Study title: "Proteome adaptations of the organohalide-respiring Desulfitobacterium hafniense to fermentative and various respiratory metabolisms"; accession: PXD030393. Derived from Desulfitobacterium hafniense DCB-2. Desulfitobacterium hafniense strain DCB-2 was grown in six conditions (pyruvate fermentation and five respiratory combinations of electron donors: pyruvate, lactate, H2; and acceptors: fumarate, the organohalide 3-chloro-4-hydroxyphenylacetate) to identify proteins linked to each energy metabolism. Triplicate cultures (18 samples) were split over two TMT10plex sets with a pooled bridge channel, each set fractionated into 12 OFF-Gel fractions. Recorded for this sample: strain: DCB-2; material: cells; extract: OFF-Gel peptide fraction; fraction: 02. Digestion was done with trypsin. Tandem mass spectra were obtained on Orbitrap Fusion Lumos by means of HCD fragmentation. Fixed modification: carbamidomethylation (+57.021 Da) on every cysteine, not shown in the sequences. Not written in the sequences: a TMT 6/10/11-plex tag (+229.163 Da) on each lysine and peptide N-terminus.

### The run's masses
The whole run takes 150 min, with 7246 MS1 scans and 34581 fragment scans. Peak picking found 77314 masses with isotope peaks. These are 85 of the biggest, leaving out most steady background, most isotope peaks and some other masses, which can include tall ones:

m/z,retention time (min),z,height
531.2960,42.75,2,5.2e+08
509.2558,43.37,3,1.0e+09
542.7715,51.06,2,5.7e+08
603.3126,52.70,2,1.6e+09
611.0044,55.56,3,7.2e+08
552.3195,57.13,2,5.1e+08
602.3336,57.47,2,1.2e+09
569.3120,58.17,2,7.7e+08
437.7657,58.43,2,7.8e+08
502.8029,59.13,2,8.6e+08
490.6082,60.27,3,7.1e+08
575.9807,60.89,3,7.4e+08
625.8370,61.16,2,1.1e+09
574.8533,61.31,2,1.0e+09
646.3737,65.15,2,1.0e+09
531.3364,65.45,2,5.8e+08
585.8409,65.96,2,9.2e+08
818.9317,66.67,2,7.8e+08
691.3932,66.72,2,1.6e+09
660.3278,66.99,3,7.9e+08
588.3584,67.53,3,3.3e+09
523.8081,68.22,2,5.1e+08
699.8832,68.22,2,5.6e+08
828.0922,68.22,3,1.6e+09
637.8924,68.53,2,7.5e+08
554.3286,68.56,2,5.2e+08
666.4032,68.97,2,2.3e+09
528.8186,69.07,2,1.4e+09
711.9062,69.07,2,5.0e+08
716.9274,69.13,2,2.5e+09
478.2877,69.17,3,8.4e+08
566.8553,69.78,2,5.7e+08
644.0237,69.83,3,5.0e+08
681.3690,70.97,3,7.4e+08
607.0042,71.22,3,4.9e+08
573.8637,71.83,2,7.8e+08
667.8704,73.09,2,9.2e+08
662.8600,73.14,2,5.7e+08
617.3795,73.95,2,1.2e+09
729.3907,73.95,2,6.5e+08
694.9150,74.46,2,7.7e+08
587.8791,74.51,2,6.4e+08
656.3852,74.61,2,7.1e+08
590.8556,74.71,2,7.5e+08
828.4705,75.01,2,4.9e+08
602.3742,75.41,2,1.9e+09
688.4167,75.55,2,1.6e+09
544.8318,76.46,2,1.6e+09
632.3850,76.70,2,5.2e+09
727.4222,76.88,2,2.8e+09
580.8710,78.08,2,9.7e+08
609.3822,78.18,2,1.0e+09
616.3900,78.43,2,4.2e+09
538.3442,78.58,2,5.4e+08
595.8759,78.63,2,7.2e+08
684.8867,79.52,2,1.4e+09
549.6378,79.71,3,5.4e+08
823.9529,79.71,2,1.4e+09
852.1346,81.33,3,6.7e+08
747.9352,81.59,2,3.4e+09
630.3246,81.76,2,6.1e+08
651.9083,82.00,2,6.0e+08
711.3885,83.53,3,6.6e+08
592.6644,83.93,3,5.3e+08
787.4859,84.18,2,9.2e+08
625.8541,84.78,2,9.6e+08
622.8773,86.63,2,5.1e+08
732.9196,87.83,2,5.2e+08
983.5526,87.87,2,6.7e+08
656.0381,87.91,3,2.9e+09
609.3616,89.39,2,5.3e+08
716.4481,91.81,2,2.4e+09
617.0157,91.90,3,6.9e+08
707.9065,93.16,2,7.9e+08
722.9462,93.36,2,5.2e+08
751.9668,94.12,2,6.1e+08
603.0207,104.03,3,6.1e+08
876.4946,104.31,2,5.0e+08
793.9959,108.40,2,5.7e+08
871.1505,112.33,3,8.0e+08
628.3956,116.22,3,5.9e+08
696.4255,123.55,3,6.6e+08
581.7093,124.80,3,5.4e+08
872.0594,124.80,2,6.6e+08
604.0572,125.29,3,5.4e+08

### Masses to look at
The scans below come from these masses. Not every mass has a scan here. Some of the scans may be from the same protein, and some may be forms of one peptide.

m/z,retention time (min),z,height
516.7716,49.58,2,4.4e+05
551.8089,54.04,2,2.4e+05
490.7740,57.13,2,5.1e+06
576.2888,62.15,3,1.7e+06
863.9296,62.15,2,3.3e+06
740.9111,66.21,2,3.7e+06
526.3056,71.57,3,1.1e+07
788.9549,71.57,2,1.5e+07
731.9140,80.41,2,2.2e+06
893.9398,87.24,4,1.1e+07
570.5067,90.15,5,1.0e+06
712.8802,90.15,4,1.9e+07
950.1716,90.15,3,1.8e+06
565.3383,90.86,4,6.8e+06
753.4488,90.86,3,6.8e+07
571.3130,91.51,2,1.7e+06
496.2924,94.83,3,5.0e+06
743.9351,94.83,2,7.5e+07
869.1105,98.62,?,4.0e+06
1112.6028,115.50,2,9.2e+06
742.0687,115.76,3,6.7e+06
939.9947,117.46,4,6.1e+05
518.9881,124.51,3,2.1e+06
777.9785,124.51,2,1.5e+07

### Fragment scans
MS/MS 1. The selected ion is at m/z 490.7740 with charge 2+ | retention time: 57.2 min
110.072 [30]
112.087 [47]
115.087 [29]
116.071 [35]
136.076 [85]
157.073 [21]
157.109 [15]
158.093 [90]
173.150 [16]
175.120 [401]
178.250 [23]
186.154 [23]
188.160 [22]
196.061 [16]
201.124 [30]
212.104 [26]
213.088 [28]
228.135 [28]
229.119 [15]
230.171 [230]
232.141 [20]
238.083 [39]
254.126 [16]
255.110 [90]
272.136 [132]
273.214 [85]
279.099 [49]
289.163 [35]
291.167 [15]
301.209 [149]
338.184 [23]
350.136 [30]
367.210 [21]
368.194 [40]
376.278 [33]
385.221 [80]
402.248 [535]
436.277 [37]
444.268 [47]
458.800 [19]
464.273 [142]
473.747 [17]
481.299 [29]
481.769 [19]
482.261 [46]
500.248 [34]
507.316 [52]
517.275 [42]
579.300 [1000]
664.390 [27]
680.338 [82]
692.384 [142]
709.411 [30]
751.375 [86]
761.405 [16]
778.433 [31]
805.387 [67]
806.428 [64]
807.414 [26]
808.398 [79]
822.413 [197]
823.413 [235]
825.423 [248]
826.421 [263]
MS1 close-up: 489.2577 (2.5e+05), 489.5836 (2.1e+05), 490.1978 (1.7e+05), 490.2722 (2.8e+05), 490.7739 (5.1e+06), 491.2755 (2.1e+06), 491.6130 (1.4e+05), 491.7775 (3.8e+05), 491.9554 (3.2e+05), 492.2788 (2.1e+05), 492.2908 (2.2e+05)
Leading candidate: no peptide assigned

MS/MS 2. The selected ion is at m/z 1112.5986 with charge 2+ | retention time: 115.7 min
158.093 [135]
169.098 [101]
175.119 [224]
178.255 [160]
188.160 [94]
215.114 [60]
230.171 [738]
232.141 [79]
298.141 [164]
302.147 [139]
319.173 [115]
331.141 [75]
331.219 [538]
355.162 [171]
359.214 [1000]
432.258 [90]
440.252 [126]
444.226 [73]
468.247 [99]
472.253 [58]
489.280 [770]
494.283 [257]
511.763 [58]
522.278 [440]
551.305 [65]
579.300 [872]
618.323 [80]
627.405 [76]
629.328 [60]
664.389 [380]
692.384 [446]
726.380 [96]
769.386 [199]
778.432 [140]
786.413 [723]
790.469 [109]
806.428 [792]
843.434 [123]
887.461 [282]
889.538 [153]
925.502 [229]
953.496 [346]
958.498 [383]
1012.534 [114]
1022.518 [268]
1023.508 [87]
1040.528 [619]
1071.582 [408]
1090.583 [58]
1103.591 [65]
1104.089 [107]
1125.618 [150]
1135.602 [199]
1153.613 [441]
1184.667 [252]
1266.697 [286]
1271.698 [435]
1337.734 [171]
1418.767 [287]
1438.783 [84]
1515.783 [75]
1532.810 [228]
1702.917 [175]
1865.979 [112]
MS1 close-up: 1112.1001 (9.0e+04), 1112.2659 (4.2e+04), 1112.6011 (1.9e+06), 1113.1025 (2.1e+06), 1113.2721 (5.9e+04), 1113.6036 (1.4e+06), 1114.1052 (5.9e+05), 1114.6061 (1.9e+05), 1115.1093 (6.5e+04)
Leading candidate: EYGLNFSLLATPAEGLSGR
How sure: very high, 99%
Ion assignments:
m/z 359.214: b1
m/z 579.300: b3
m/z 806.428: b5
m/z 489.280: y5
m/z 230.171: tag ion
m/z 786.413: y8
m/z 1040.528: b7
m/z 331.219: a1
m/z 692.384: b4
m/z 1153.613: b8
m/z 522.278: b2
m/z 1271.698: y13
m/z 1071.582: y11
m/z 958.498: y10
m/z 664.389: a4
m/z 953.496: b6
m/z 1418.767: y14
m/z 1266.697: b9
m/z 887.461: y9
m/z 1022.518: b7-H2O
m/z 494.283: a2
m/z 1184.667: y12
m/z 925.502: a6
m/z 1532.810: y15
m/z 175.119: y1
m/z 769.386: y8-NH3
m/z 1135.602: b8-H2O
m/z 1702.917: y17
m/z 355.162: int PAEG
m/z 1337.734: b10
m/z 298.141: int PAE
m/z 1125.618: a8
m/z 778.432: a5
m/z 302.147: y3-NH3
m/z 158.093: y1-NH3
m/z 319.173: y3
m/z 1012.534: a7
m/z 1865.979: y18
m/z 1104.089: prec-NH3²⁺
m/z 169.098: int PA
m/z 468.247: int PAEGL
m/z 432.258: y4
m/z 1023.508: b7-NH3
m/z 1438.783: b11
m/z 618.323: y6
m/z 232.141: y2
m/z 1515.783: y15-NH3
m/z 1103.591: prec-H2O²⁺
m/z 551.305: a3
m/z 215.114: y2-NH3
m/z 472.253: y5-NH3

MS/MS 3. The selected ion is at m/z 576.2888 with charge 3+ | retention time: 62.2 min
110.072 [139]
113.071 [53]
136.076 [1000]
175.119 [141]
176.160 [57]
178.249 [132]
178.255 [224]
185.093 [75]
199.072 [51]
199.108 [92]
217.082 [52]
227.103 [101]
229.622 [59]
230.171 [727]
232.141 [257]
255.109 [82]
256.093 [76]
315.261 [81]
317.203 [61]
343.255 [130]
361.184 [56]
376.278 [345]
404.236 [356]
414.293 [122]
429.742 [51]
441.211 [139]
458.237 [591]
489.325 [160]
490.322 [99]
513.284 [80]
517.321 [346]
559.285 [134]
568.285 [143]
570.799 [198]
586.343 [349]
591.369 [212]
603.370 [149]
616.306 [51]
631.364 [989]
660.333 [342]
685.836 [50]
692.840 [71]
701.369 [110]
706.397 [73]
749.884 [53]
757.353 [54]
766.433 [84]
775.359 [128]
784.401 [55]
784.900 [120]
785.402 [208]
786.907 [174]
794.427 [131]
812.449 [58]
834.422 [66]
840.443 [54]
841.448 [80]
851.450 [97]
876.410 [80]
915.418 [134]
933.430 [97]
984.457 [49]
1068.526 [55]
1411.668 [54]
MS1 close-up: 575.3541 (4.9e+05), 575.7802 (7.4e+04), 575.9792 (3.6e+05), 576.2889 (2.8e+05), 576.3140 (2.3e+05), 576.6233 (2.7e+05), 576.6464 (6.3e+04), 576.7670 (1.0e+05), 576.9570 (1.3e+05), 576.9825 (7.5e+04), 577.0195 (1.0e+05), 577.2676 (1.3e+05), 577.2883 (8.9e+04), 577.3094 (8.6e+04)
Leading candidate: SSLNYGTDTTPEGR
How sure: very high, 99%
Ion assignments:
m/z 136.076: imm Y
m/z 631.364: b4
m/z 230.171: tag ion
m/z 458.237: y4
m/z 404.236: b2
m/z 517.321: b3
m/z 660.333: y6
m/z 232.141: y2
m/z 489.325: a3
m/z 603.370: a4
m/z 175.119: y1
m/z 441.211: y4-NH3
m/z 915.418: y9-H2O
m/z 559.285: y5
m/z 794.427: b5
m/z 775.359: y7
m/z 227.103: int PE
m/z 933.430: y9
m/z 851.450: b6
m/z 199.108: int TP
m/z 766.433: a5
m/z 876.410: y8
m/z 834.422: b6-NH3
m/z 317.203: b1
m/z 229.622: y4²⁺
m/z 361.184: y3
m/z 757.353: y7-H2O
m/z 217.082: int TD
m/z 199.072: int TD-H2O

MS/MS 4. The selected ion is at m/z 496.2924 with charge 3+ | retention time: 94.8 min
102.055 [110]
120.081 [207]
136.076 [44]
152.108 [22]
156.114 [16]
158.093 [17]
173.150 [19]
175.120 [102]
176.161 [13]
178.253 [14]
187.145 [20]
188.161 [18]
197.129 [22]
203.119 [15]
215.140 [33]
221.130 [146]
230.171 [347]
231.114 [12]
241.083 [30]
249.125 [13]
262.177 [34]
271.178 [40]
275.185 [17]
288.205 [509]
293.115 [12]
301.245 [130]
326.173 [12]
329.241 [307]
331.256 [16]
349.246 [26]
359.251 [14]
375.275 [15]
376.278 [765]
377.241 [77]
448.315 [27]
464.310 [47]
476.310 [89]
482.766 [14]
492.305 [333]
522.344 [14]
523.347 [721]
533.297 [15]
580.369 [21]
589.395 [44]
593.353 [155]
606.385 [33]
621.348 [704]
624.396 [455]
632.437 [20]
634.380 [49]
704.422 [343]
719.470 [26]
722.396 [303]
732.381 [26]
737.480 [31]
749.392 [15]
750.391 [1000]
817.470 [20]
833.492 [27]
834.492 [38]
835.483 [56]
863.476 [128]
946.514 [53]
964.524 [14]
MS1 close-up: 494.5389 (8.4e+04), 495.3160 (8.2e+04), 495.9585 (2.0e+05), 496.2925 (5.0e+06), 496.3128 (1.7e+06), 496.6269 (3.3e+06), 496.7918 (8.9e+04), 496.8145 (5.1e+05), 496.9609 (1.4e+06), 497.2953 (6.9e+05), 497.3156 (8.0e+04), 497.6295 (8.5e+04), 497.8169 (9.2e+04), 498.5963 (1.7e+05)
Leading candidate: VYEELTFK
How sure: very high, 99%
Ion assignments:
m/z 750.391: b4
m/z 376.278: y1
m/z 523.347: y2
m/z 621.348: b3
m/z 624.396: y3
m/z 230.171: tag ion
m/z 492.305: b2
m/z 329.241: b1
m/z 722.396: a4
m/z 120.081: imm F
m/z 593.353: a3
m/z 221.130: int TF-CO
m/z 301.245: a1
m/z 863.476: b5
m/z 102.055: imm E
m/z 835.483: a5
m/z 946.514: b6-H2O
m/z 464.310: a2
m/z 136.076: imm Y
m/z 262.177: y2²⁺
m/z 215.140: int LT
m/z 606.385: y3-H2O
m/z 737.480: y4
m/z 732.381: b4-H2O
m/z 719.470: y4-H2O
m/z 197.129: int LT-H2O
m/z 187.145: int LT-CO
m/z 964.524: b6
m/z 359.251: y1-NH3
m/z 249.125: int TF
m/z 293.115: int YE
m/z 231.114: int TF-H2O

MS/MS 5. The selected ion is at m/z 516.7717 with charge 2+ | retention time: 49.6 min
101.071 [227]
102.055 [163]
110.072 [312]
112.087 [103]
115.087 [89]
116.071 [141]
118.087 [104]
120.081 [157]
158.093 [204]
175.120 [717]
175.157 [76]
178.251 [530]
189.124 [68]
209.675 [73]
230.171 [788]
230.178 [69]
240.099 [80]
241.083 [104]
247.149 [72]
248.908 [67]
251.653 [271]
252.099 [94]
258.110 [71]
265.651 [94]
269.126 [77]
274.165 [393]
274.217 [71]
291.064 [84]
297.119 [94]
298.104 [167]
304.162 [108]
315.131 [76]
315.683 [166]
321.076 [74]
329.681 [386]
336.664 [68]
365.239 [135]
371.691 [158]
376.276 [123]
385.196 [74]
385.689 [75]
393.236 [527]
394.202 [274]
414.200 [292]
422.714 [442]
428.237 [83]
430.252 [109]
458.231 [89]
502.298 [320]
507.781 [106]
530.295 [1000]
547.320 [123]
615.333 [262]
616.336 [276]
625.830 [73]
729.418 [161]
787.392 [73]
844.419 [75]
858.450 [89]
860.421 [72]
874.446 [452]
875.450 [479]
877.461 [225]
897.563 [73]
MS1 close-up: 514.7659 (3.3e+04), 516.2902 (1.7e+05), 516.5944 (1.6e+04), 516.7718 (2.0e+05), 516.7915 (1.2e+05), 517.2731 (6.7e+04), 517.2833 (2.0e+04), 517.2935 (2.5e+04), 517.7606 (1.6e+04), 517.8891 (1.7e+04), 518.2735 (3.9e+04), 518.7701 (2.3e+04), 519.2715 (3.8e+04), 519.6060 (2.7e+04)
Leading candidate: YHQEGAV
How sure: very low, 25%
Ion assignments:
m/z 530.295: b2
m/z 230.171: tag ion
m/z 393.236: b1
m/z 422.714: b5²⁺
m/z 502.298: a2
m/z 110.072: imm H
m/z 414.200: b5-NH3²⁺
m/z 394.202: b4²⁺
m/z 101.071: imm Q
m/z 102.055: imm E
m/z 365.239: a1
m/z 118.087: y1
m/z 297.119: int QEG-H2O
m/z 458.231: b6²⁺
m/z 240.099: int EGA-H2O
m/z 315.131: int QEG
m/z 844.419: b5
m/z 385.689: b4-NH3²⁺
m/z 385.196: b4-H2O²⁺
m/z 787.392: b4
m/z 258.110: int EGA
m/z 189.124: y2

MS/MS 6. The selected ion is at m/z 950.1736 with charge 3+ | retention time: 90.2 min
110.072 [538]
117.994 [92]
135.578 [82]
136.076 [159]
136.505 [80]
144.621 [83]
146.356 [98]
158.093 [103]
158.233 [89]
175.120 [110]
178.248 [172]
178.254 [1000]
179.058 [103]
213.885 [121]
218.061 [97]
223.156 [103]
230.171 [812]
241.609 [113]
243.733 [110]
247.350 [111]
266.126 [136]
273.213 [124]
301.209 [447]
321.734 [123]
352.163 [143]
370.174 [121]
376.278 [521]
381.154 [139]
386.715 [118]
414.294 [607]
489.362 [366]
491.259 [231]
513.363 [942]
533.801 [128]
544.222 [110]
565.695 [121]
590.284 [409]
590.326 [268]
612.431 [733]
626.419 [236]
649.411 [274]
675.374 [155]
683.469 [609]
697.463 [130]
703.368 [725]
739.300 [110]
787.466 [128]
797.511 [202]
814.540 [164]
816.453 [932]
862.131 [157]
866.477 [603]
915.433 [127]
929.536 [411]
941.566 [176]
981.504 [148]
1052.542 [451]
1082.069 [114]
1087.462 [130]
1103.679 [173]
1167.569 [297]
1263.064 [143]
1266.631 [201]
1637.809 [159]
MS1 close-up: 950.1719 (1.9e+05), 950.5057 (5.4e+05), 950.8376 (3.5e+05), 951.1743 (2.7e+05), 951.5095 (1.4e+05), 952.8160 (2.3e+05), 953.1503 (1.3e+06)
Leading candidate: ACELLIHQDVDQEELEAHLK
How sure: very high, 99%
Ion assignments:
m/z 816.453: b5
m/z 230.171: tag ion
m/z 703.368: b4
m/z 110.072: imm H
m/z 376.278: y1
m/z 301.209: b1
m/z 929.536: b6
m/z 590.284: b3
m/z 489.362: y2
m/z 626.419: y3
m/z 675.374: a4
m/z 381.154: int HQD
m/z 697.463: y4
m/z 533.801: b7²⁺
m/z 273.213: a1

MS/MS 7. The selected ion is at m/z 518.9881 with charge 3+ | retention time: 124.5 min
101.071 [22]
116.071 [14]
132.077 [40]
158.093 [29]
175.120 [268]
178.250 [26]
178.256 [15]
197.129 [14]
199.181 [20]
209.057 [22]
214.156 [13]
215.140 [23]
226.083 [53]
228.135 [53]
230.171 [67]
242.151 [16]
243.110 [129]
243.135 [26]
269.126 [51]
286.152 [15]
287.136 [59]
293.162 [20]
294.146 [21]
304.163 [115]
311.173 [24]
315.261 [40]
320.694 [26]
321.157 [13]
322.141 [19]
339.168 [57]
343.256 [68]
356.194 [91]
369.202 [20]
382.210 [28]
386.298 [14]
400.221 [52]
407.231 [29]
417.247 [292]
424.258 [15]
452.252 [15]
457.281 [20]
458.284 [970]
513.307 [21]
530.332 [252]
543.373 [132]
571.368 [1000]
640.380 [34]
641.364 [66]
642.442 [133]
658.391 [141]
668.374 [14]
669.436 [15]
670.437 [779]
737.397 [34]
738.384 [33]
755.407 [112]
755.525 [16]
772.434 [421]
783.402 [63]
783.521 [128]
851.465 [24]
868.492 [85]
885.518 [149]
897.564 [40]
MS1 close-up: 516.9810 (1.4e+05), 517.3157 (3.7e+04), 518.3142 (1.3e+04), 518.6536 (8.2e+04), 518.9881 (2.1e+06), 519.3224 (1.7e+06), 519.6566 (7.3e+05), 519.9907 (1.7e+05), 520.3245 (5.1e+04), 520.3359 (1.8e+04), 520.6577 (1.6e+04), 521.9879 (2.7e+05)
Leading candidate: IDLVINQLLER
How sure: very high, 99%
Ion assignments:
m/z 571.368: b3
m/z 458.284: b2
m/z 670.437: b4
m/z 772.434: y6
m/z 417.247: y3
m/z 175.120: y1
m/z 530.332: y4
m/z 885.518: y7
m/z 658.391: y5
m/z 642.442: a4
m/z 543.373: a3
m/z 243.110: int NQ
m/z 783.521: b5
m/z 304.163: y2
m/z 755.407: y6-NH3
m/z 356.194: int INQ
m/z 868.492: y7-NH3
m/z 343.256: b1
m/z 230.171: tag ion
m/z 641.364: y5-NH3
m/z 287.136: y2-NH3
m/z 228.135: int IN
m/z 400.221: y3-NH3
m/z 315.261: a1
m/z 897.564: b6
m/z 640.380: y5-H2O
m/z 158.093: y1-NH3
m/z 243.135: int LE
m/z 320.694: y5-H2O²⁺
m/z 215.140: int LE-CO
m/z 101.071: imm Q
m/z 513.307: prec-NH3³⁺
m/z 755.525: a5
m/z 242.151: int QL
m/z 286.152: y2-H2O
m/z 214.156: int QL-CO

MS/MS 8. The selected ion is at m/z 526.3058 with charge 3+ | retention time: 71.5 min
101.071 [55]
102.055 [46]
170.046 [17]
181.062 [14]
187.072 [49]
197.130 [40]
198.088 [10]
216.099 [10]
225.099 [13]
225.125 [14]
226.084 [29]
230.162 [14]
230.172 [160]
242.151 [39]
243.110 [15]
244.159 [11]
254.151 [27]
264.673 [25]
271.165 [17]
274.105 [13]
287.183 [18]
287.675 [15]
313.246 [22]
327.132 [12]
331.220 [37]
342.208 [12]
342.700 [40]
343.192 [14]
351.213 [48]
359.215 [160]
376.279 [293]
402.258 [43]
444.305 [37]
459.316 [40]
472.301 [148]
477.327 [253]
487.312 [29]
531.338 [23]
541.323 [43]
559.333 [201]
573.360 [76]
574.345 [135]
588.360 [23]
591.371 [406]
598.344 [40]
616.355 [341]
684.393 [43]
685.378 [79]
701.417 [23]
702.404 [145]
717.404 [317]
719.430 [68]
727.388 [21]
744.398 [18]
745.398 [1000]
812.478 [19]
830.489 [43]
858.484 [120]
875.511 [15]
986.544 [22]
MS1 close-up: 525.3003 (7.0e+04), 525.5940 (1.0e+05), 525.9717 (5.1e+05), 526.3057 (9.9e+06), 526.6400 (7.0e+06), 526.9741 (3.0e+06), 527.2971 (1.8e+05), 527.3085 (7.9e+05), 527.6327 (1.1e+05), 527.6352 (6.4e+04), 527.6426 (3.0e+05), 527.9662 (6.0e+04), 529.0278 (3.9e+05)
Leading candidate: ELSGELQNTK
How sure: very high, 99%
Ion assignments:
m/z 745.398: b5
m/z 591.371: y3
m/z 616.355: b4
m/z 717.404: a5
m/z 376.279: y1
m/z 477.327: y2
m/z 559.333: b3
m/z 359.215: b1
m/z 230.172: tag ion
m/z 472.301: b2
m/z 702.404: y4-NH3
m/z 574.345: y3-NH3
m/z 858.484: b6
m/z 573.360: y3-H2O
m/z 719.430: y4
m/z 101.071: imm Q
m/z 187.072: int GE
m/z 351.213: y4-H2O²⁺
m/z 102.055: imm E
m/z 830.489: a6
m/z 541.323: b3-H2O
m/z 459.316: y2-H2O
m/z 598.344: b4-H2O
m/z 242.151: int LQ
m/z 331.220: a1
m/z 444.305: a2
m/z 531.338: a3
m/z 588.360: a4
m/z 701.417: y4-H2O
m/z 986.544: b7
m/z 727.388: b5-H2O
m/z 287.183: y3-H2O²⁺
m/z 287.675: y3-NH3²⁺
m/z 243.110: int QN
m/z 230.162: y2-H2O²⁺
m/z 274.105: int SGE
m/z 216.099: int NT
m/z 198.088: int NT-H2O

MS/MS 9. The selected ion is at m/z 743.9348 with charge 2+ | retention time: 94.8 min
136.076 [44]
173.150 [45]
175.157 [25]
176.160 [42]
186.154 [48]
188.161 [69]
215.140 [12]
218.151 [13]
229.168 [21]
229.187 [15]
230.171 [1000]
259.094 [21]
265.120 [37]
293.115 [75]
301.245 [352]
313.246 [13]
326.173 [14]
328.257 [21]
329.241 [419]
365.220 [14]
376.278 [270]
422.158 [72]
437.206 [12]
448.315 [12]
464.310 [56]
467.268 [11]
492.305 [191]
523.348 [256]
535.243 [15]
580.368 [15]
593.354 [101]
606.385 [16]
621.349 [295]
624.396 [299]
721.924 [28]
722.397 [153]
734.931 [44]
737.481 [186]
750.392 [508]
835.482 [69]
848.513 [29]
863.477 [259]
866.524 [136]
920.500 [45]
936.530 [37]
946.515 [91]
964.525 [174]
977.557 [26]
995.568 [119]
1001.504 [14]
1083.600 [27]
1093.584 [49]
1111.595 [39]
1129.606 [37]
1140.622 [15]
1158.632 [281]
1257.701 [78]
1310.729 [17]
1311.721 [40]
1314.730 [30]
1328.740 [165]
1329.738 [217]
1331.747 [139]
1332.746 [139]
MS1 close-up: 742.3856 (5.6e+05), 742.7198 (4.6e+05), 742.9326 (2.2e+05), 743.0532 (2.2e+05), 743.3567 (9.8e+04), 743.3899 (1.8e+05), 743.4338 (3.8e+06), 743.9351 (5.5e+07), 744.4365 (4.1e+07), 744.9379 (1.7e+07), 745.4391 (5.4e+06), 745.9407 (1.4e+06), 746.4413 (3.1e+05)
The same neutral mass as scan 4, in a different charge state and at about the same time. The peaks in common include scan 4's b3, b4, b5, b6, y1, y2, y3 and y4.
Leading candidate: VYEELTFK
How sure: very high, 99%
Ion assignments:
m/z 230.171: tag ion
m/z 750.392: b4
m/z 329.241: b1
m/z 301.245: a1
m/z 624.396: y3
m/z 621.349: b3
m/z 1158.632: y7
m/z 376.278: y1
m/z 863.477: b5
m/z 523.348: y2
m/z 492.305: b2
m/z 737.481: y4
m/z 964.525: b6
m/z 722.397: a4
m/z 866.524: y5
m/z 995.568: y6
m/z 593.354: a3
m/z 946.515: b6-H2O
m/z 293.115: int YE
m/z 422.158: int YEE
m/z 835.482: a5
m/z 464.310: a2
m/z 1093.584: b7-H2O
m/z 136.076: imm Y
m/z 734.931: prec-H2O²⁺
m/z 1111.595: b7
m/z 265.120: int YE-CO
m/z 936.530: a6
m/z 848.513: y5-H2O
m/z 1083.600: a7
m/z 977.557: y6-H2O
m/z 259.094: int EE
m/z 606.385: y3-H2O
m/z 1140.622: y7-H2O
m/z 535.243: int YEEL
m/z 215.140: int LT

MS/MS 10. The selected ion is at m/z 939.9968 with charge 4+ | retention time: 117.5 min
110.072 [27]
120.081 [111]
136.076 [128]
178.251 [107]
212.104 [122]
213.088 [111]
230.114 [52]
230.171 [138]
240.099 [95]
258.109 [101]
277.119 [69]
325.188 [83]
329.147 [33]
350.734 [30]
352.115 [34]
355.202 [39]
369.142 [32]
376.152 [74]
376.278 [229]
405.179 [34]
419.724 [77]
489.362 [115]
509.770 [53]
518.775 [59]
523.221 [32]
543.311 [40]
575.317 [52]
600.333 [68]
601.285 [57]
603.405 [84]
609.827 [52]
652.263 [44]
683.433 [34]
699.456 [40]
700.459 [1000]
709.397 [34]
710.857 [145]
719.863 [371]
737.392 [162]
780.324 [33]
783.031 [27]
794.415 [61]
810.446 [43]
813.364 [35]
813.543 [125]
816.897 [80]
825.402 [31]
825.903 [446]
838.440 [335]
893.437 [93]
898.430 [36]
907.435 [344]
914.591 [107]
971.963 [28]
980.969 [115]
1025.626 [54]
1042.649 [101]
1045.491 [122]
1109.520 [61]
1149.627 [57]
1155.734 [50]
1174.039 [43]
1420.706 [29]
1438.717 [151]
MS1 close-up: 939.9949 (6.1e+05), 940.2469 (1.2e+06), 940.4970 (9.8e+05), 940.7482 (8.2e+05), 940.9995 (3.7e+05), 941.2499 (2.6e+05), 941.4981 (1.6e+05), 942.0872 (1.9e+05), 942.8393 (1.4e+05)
Leading candidate: ANQGHTPTLSSDPDYFEQEAALLQTLPNLK
How sure: very high, 99%
Ion assignments:
m/z 700.459: y4
m/z 825.903: b14²⁺
m/z 719.863: b12²⁺
m/z 907.435: b15²⁺
m/z 838.440: b6
m/z 376.278: y1
m/z 737.392: b5
m/z 1438.717: b12
m/z 710.857: b12-H2O²⁺
m/z 230.171: tag ion
m/z 136.076: imm Y
m/z 813.543: y5
m/z 1045.491: b17²⁺
m/z 212.104: int PN
m/z 980.969: b16²⁺
m/z 489.362: y2
m/z 213.088: int DP
m/z 120.081: imm F
m/z 914.591: y6
m/z 258.109: int EQ
m/z 1042.649: y7
m/z 240.099: int EQ-H2O
m/z 603.405: y3
m/z 325.188: int LPN
m/z 816.897: b14-H2O²⁺
m/z 419.724: b6²⁺
m/z 376.152: int PDY
m/z 277.119: int FE
m/z 600.333: b4
m/z 1109.520: b18²⁺
m/z 518.775: b8²⁺
m/z 601.285: int PTLSSD
m/z 1149.627: b9
m/z 1025.626: y7-NH3
m/z 509.770: b8-H2O²⁺
m/z 230.114: int QT
m/z 575.317: b9²⁺
m/z 609.827: b10-H2O²⁺
m/z 1155.734: y8
m/z 652.263: int PDYFE
m/z 1174.039: b19²⁺
m/z 810.446: a6
m/z 543.311: b3
m/z 898.430: b15-H2O²⁺
m/z 405.179: int FEQ
m/z 709.397: a5
m/z 683.433: y4-NH3
m/z 329.147: int QEA
m/z 780.324: int PDYFEQ
m/z 523.221: int PDYF
m/z 350.734: y4²⁺
m/z 1420.706: b12-H2O
m/z 971.963: b16-H2O²⁺
m/z 110.072: imm H

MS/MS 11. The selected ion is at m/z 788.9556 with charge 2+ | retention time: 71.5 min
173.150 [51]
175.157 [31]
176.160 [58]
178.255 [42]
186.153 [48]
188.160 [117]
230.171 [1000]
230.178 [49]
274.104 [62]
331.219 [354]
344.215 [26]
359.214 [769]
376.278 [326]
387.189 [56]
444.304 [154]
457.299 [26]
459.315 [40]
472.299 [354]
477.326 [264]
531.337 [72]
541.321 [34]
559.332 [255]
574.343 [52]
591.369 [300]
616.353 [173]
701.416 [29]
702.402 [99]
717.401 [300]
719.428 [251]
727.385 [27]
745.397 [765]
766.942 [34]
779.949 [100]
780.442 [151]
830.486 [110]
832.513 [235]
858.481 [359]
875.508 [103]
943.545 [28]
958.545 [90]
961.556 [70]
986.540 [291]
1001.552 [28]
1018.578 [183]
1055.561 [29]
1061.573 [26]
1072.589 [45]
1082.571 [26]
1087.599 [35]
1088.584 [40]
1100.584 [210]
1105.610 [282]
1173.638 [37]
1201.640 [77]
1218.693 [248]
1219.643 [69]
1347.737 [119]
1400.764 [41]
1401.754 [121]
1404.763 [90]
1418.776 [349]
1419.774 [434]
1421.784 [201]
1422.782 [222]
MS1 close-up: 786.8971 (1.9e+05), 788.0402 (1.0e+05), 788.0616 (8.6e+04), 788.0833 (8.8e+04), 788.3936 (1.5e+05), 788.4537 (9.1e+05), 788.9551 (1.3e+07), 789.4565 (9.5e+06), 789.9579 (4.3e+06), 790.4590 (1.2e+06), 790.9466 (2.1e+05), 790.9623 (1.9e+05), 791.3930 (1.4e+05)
The same neutral mass as scan 8, at another charge and at about the same time. The peaks in common include that scan's b4, b5, b6, b7, y1, y2, y3 and y4.
Leading candidate: ELSGELQNTK
How sure: very high, 99%
Ion assignments:
m/z 230.171: tag ion
m/z 359.214: b1
m/z 745.397: b5
m/z 858.481: b6
m/z 331.219: a1
m/z 472.299: b2
m/z 376.278: y1
m/z 591.369: y3
m/z 717.401: a5
m/z 986.540: b7
m/z 1105.610: y8
m/z 477.326: y2
m/z 559.332: b3
m/z 719.428: y4
m/z 1218.693: y9
m/z 832.513: y5
m/z 1100.584: b8
m/z 1018.578: y7
m/z 616.353: b4
m/z 444.304: a2
m/z 780.442: prec-NH3²⁺
m/z 830.486: a6
m/z 779.949: prec-H2O²⁺
m/z 702.402: y4-NH3
m/z 958.545: a7
m/z 1201.640: b9
m/z 531.337: a3
m/z 961.556: y6
m/z 274.104: int SGE
m/z 387.189: int LSGE
m/z 574.343: y3-NH3
m/z 1072.589: a8
m/z 1088.584: y8-NH3
m/z 459.315: y2-H2O
m/z 1173.638: a9
m/z 1087.599: y8-H2O
m/z 541.321: b3-H2O
m/z 701.416: y4-H2O
m/z 1001.552: y7-NH3
m/z 943.545: y6-H2O
m/z 727.385: b5-H2O
m/z 1082.571: b8-H2O

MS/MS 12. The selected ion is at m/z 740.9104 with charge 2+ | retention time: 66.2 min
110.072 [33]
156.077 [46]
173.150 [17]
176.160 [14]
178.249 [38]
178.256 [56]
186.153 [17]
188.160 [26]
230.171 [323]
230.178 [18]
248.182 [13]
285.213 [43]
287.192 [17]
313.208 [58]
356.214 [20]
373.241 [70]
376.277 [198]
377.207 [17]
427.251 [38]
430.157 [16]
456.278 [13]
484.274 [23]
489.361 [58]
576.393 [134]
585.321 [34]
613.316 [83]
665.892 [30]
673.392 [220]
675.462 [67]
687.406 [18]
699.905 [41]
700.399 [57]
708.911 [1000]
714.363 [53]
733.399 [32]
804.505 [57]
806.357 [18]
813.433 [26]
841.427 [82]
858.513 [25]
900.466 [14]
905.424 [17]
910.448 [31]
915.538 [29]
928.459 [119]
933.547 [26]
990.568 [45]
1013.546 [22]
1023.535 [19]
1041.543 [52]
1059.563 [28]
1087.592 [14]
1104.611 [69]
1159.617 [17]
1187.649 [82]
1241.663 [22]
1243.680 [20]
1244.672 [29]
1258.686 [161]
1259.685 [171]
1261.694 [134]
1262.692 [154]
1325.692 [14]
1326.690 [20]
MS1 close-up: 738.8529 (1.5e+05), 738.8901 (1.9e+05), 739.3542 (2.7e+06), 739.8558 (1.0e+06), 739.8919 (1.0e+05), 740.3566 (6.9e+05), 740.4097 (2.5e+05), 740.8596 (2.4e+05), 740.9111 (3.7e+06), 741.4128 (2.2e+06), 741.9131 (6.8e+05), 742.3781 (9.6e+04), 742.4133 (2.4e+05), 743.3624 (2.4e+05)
Leading candidate: M(+15.99)NGEEVSIK
How sure: very high, 99%
Ion assignments:
m/z 708.911: prec-CH4SO²⁺
m/z 230.171: tag ion
m/z 376.277: y1
m/z 576.393: y3
m/z 928.459: b7-CH4SO
m/z 613.316: b4-CH4SO
m/z 841.427: b6-CH4SO
m/z 1104.611: y8
m/z 675.462: y4
m/z 489.361: y2
m/z 804.505: y5
m/z 1041.543: b8-CH4SO
m/z 990.568: y7
m/z 427.251: b2-CH4SO
m/z 915.538: y6-H2O
m/z 933.547: y6
m/z 484.274: b3-CH4SO
m/z 806.357: b5
m/z 377.207: b1
m/z 905.424: b6
m/z 1087.592: y8-NH3

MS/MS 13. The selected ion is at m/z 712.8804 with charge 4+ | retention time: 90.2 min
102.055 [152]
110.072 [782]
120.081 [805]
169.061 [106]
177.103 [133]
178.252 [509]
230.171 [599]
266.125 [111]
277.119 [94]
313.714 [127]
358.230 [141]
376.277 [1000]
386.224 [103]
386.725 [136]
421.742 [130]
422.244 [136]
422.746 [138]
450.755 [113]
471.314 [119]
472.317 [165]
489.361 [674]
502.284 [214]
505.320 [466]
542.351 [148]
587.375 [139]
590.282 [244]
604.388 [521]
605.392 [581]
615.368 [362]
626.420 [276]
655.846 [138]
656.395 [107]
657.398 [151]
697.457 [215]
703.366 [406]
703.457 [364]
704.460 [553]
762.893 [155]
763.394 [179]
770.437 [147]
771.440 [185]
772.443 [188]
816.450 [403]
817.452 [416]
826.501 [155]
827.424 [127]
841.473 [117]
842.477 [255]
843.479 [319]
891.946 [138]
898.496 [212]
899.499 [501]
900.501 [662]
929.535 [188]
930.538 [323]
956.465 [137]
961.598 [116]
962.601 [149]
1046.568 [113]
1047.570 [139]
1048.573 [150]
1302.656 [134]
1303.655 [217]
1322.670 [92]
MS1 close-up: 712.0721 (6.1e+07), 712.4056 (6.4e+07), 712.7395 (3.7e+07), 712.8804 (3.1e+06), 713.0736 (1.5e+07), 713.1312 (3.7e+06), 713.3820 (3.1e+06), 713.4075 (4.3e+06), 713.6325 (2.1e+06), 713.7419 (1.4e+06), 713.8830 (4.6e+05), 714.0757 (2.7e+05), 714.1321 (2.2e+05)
Same neutral mass as scan 6, in a different charge state and at about the same time. The peaks in common include scan 6's b3, b4, b5, b6, y1, y2, y3 and y4.
Leading candidate: ACELLIHQDVDQEELEAHLK
How sure: very high, 99%
Ion assignments:
m/z 376.277: y1
m/z 110.072: imm H
m/z 489.361: y2
m/z 230.171: tag ion
m/z 817.452: b5 M+1
m/z 703.366: b4
m/z 816.450: b5
m/z 626.420: y3
m/z 590.282: b3
m/z 697.457: y4
m/z 929.535: b6
m/z 826.501: y5
m/z 102.055: imm E
m/z 313.714: y3²⁺
Likely co-fragmented peptide: QIANNAGFEGSIVVEK, 3+, precursor 712.07. Ions: b2 471.314, y2 505.320, b3 542.351, y3 604.388, b4 656.395, y4 703.457, b5 770.437, b6 841.473, b7 898.496

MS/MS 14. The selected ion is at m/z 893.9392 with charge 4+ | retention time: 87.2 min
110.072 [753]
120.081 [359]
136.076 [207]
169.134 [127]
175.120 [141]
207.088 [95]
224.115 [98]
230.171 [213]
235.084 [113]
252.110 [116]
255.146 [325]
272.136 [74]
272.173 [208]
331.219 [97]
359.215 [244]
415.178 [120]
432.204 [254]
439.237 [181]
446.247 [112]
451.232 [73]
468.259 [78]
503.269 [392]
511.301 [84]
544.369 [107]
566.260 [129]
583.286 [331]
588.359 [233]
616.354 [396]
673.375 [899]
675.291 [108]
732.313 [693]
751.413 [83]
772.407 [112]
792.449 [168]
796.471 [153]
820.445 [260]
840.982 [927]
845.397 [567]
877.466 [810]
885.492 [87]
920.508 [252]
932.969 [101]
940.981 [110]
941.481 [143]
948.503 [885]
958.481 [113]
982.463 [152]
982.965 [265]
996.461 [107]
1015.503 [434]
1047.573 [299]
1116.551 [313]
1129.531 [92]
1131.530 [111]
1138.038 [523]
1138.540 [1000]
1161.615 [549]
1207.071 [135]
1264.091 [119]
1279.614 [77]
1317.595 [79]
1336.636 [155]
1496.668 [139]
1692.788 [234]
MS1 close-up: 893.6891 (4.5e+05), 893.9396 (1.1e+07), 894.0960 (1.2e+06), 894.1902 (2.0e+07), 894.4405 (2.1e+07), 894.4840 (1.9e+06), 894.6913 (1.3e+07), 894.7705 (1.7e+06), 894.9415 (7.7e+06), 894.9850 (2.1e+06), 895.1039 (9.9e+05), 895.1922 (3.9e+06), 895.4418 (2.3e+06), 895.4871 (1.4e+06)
Leading candidate: ESGIGFGAVNHPVDRDPVCGYTGIIGNECPR
How sure: very high, 99%
Ion assignments:
m/z 1138.540: y20²⁺ M+1
m/z 673.375: b5
m/z 948.503: b8
m/z 877.466: b7
m/z 110.072: imm H
m/z 732.313: y6
m/z 845.397: y7
m/z 1161.615: b10
m/z 1138.038: y20²⁺
m/z 1015.503: y9
m/z 616.354: b4
m/z 503.269: b3
m/z 120.081: imm F
m/z 583.286: int PVDRD
m/z 255.146: y2-NH3
m/z 1116.551: y10
m/z 1047.573: b9
m/z 982.965: y17²⁺ M+1
m/z 820.445: b6
m/z 432.204: y3
m/z 920.508: a8
m/z 359.215: b1
m/z 1692.788: y15
m/z 588.359: a4
m/z 230.171: tag ion
m/z 272.173: y2
m/z 136.076: imm Y
m/z 792.449: a6
m/z 1336.636: y12
m/z 982.463: y17²⁺
m/z 941.481: b16²⁺ M+1
m/z 175.120: y1
m/z 1496.668: y13
m/z 415.178: y3-NH3
m/z 252.110: int NH
m/z 958.481: y8
m/z 446.247: b2
m/z 940.981: b16²⁺
m/z 675.291: y5
m/z 224.115: int NH-CO
m/z 331.219: a1
m/z 1129.531: y20-NH3²⁺
m/z 468.259: int PVDR
m/z 1279.614: y11
m/z 272.136: int DR

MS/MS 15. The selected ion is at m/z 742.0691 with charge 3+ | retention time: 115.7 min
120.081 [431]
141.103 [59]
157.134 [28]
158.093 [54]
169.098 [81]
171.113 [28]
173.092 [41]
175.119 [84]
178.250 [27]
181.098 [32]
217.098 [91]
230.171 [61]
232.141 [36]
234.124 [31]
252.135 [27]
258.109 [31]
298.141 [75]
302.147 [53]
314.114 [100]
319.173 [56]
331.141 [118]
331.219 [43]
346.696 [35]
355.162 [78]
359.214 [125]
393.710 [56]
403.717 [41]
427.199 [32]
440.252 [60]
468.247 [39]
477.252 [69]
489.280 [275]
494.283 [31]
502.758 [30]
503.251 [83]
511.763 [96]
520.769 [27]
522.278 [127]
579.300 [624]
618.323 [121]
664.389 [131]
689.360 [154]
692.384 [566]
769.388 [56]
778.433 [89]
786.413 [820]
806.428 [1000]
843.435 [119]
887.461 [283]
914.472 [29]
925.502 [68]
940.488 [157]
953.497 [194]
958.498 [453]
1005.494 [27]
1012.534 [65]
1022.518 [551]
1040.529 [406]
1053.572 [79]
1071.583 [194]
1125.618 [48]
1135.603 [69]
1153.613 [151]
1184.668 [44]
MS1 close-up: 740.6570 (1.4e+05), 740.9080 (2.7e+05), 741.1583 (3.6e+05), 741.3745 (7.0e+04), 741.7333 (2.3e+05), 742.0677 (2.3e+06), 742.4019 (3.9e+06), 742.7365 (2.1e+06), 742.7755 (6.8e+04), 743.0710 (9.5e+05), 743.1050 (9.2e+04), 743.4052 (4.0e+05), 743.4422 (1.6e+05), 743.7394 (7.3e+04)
The same neutral mass as scan 2, in a different charge state and at about the same time. Shared peaks include scan 2's y3, y5, y6, y8, y9, y10, y11 and y12.
Leading candidate: EYGLNFSLLATPAEGLSGR
How sure: very high, 99%
Ion assignments:
m/z 806.428: b5
m/z 786.413: y8
m/z 579.300: b3
m/z 692.384: b4
m/z 1022.518: b7-H2O
m/z 958.498: y10
m/z 120.081: imm F
m/z 1040.529: b7
m/z 887.461: y9
m/z 489.280: y5
m/z 953.497: b6
m/z 1071.583: y11
m/z 940.488: y10-H2O
m/z 689.360: y7
m/z 1153.613: b8
m/z 664.389: a4
m/z 522.278: b2
m/z 359.214: b1
m/z 618.323: y6
m/z 778.433: a5
m/z 175.119: y1
m/z 169.098: int PA
m/z 1053.572: y11-H2O
m/z 355.162: int PAEG
m/z 298.141: int PAE
m/z 1135.603: b8-H2O
m/z 925.502: a6
m/z 1012.534: a7
m/z 230.171: tag ion
m/z 141.103: int PA-CO
m/z 319.173: y3
m/z 393.710: y8²⁺
m/z 769.388: y8-NH3
m/z 158.093: y1-NH3
m/z 302.147: y3-NH3
m/z 1125.618: a8
m/z 1184.668: y12
m/z 331.219: a1
m/z 173.092: int AT
m/z 468.247: int PAEGL
m/z 232.141: y2
m/z 258.109: int AEG
m/z 494.283: a2
m/z 171.113: int GL

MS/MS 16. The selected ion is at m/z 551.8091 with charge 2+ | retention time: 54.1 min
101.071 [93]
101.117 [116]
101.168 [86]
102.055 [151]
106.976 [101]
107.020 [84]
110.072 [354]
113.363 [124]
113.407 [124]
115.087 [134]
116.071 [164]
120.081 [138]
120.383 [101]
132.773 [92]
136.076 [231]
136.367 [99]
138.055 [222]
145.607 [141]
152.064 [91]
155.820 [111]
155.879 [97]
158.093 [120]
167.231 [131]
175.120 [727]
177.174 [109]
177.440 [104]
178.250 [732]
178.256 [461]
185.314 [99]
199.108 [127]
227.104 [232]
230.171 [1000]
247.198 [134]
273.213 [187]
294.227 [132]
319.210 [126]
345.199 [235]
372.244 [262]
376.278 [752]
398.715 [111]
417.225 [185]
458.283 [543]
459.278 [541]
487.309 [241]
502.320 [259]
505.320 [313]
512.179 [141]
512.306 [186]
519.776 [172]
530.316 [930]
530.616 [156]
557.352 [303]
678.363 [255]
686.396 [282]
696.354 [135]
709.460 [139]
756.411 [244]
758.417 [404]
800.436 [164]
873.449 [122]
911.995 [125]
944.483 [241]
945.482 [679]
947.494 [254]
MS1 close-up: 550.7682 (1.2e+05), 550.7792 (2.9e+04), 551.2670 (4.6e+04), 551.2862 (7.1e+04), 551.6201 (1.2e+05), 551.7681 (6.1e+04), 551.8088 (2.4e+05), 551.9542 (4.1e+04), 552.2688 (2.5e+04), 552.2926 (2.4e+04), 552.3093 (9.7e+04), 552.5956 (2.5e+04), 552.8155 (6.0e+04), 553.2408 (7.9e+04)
Leading candidate: DLVENQR
How sure: moderate, 65%
Ion assignments:
m/z 230.171: tag ion
m/z 175.120: y1
m/z 458.283: b2
m/z 758.417: y6
m/z 557.352: b3
m/z 686.396: b4
m/z 345.199: b1
m/z 417.225: y3
m/z 800.436: b5
m/z 102.055: imm E
m/z 158.093: y1-NH3
m/z 101.071: imm Q

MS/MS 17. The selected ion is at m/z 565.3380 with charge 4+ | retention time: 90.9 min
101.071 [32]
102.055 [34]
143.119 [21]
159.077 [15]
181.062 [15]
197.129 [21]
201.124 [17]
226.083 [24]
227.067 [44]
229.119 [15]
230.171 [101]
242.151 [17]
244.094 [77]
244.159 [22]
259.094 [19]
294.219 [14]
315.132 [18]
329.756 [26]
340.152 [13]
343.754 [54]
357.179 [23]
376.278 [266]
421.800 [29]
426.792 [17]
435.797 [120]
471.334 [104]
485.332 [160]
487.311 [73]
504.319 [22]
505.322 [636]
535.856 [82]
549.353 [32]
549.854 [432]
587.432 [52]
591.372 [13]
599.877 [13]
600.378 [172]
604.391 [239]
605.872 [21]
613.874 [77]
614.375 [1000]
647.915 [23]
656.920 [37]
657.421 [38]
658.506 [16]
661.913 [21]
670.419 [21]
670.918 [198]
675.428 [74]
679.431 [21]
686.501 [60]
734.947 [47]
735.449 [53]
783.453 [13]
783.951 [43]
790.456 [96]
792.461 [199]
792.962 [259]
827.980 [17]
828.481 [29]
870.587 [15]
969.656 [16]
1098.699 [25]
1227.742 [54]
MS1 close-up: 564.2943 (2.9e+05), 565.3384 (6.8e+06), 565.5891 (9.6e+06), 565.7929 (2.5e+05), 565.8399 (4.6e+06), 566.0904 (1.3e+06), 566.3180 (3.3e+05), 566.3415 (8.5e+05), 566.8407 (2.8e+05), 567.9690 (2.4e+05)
Leading candidate: KVPSVEEIQDAVEK
How sure: very high, 99%
Ion assignments:
m/z 614.375: b7²⁺
m/z 505.322: y2
m/z 549.854: b6²⁺
m/z 376.278: y1
m/z 792.962: b10²⁺ M+1
m/z 604.391: y3
m/z 792.461: b10²⁺
m/z 670.918: b8²⁺
m/z 485.332: b5²⁺
m/z 435.797: b4²⁺
m/z 230.171: tag ion
m/z 790.456: y5
m/z 244.094: int QD
m/z 675.428: y4
m/z 487.311: y2-H2O
m/z 686.501: b2
m/z 1227.742: b7
m/z 343.754: b2²⁺
m/z 735.449: b9²⁺ M+1
m/z 587.432: b1
m/z 734.947: b9²⁺
m/z 783.951: b10-NH3²⁺
m/z 657.421: y4-H2O
m/z 102.055: imm E
m/z 101.071: imm Q
m/z 828.481: b11²⁺ M+1
m/z 1098.699: b6
m/z 357.179: int IQD
m/z 244.159: y2-H2O²⁺
m/z 197.129: int VP
m/z 661.913: b8-H2O²⁺
m/z 259.094: int EE
m/z 315.132: int QDA
m/z 242.151: int IQ
m/z 426.792: b4-H2O²⁺
m/z 201.124: int VE-CO
m/z 827.980: b11²⁺
m/z 969.656: b5
m/z 658.506: a2
m/z 870.587: b4
m/z 229.119: int VE
m/z 294.219: b1²⁺
m/z 783.453: b10-H2O²⁺

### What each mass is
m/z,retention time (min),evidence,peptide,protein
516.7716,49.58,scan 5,YHQEGAV (only a guess),"accD, if the peptide is right"
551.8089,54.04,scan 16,DLVENQR (uncertain),"accD, if the peptide is right"
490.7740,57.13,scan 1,unassigned,-
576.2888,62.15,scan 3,SSLNYGTDTTPEGR,Anaerobic ribonucleoside-triphosphate reductase (B8G1P5)
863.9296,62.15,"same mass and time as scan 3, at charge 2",SSLNYGTDTTPEGR,Anaerobic ribonucleoside-triphosphate reductase (B8G1P5)
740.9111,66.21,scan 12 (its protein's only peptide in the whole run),M(+15.99)NGEEVSIK,Cupin 2 conserved barrel domain protein (B8FPG5) (rests on one peptide)
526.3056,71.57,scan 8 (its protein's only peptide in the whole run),ELSGELQNTK,Radical SAM domain protein (B8FTT9) (rests on one peptide)
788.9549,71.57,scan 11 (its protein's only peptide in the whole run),ELSGELQNTK,Radical SAM domain protein (B8FTT9) (rests on one peptide)
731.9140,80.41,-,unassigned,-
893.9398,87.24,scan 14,ESGIGFGAVNHPVDRDPVCGYTGIIGNECPR,Anaerobic ribonucleoside-triphosphate reductase (B8G1P5)
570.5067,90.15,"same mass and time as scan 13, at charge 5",ACELLIHQDVDQEELEAHLK,Anaerobic ribonucleoside-triphosphate reductase (B8G1P5)
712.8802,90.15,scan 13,ACELLIHQDVDQEELEAHLK,Anaerobic ribonucleoside-triphosphate reductase (B8G1P5)
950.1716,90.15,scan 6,ACELLIHQDVDQEELEAHLK,Anaerobic ribonucleoside-triphosphate reductase (B8G1P5)
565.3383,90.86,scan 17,KVPSVEEIQDAVEK,Anaerobic ribonucleoside-triphosphate reductase (B8G1P5)
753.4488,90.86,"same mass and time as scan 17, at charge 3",KVPSVEEIQDAVEK,Anaerobic ribonucleoside-triphosphate reductase (B8G1P5)
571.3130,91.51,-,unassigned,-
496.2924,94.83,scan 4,VYEELTFK,Anaerobic ribonucleoside-triphosphate reductase (B8G1P5)
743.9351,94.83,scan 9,VYEELTFK,Anaerobic ribonucleoside-triphosphate reductase (B8G1P5)
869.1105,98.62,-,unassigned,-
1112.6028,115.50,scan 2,EYGLNFSLLATPAEGLSGR,Anaerobic ribonucleoside-triphosphate reductase (B8G1P5)
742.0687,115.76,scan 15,EYGLNFSLLATPAEGLSGR,Anaerobic ribonucleoside-triphosphate reductase (B8G1P5)
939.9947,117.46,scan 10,ANQGHTPTLSSDPDYFEQEAALLQTLPNLK,Anaerobic ribonucleoside-triphosphate reductase (B8G1P5)
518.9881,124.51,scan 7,IDLVINQLLER,Anaerobic ribonucleoside-triphosphate reductase (B8G1P5)
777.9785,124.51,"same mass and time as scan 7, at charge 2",IDLVINQLLER,Anaerobic ribonucleoside-triphosphate reductase (B8G1P5)

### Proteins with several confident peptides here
- Scans 2, 3, 4, 6, 7, 9, 10, 13, 14, 15 and 17: 8 peptides of Anaerobic ribonucleoside-triphosphate reductase (Dhaf_0351, B8G1P5). These scans cover residues 57-70, 104-111, 254-273, 280-309, 359-372, 509-519, 607-625 and 704-734 of its 789 residues.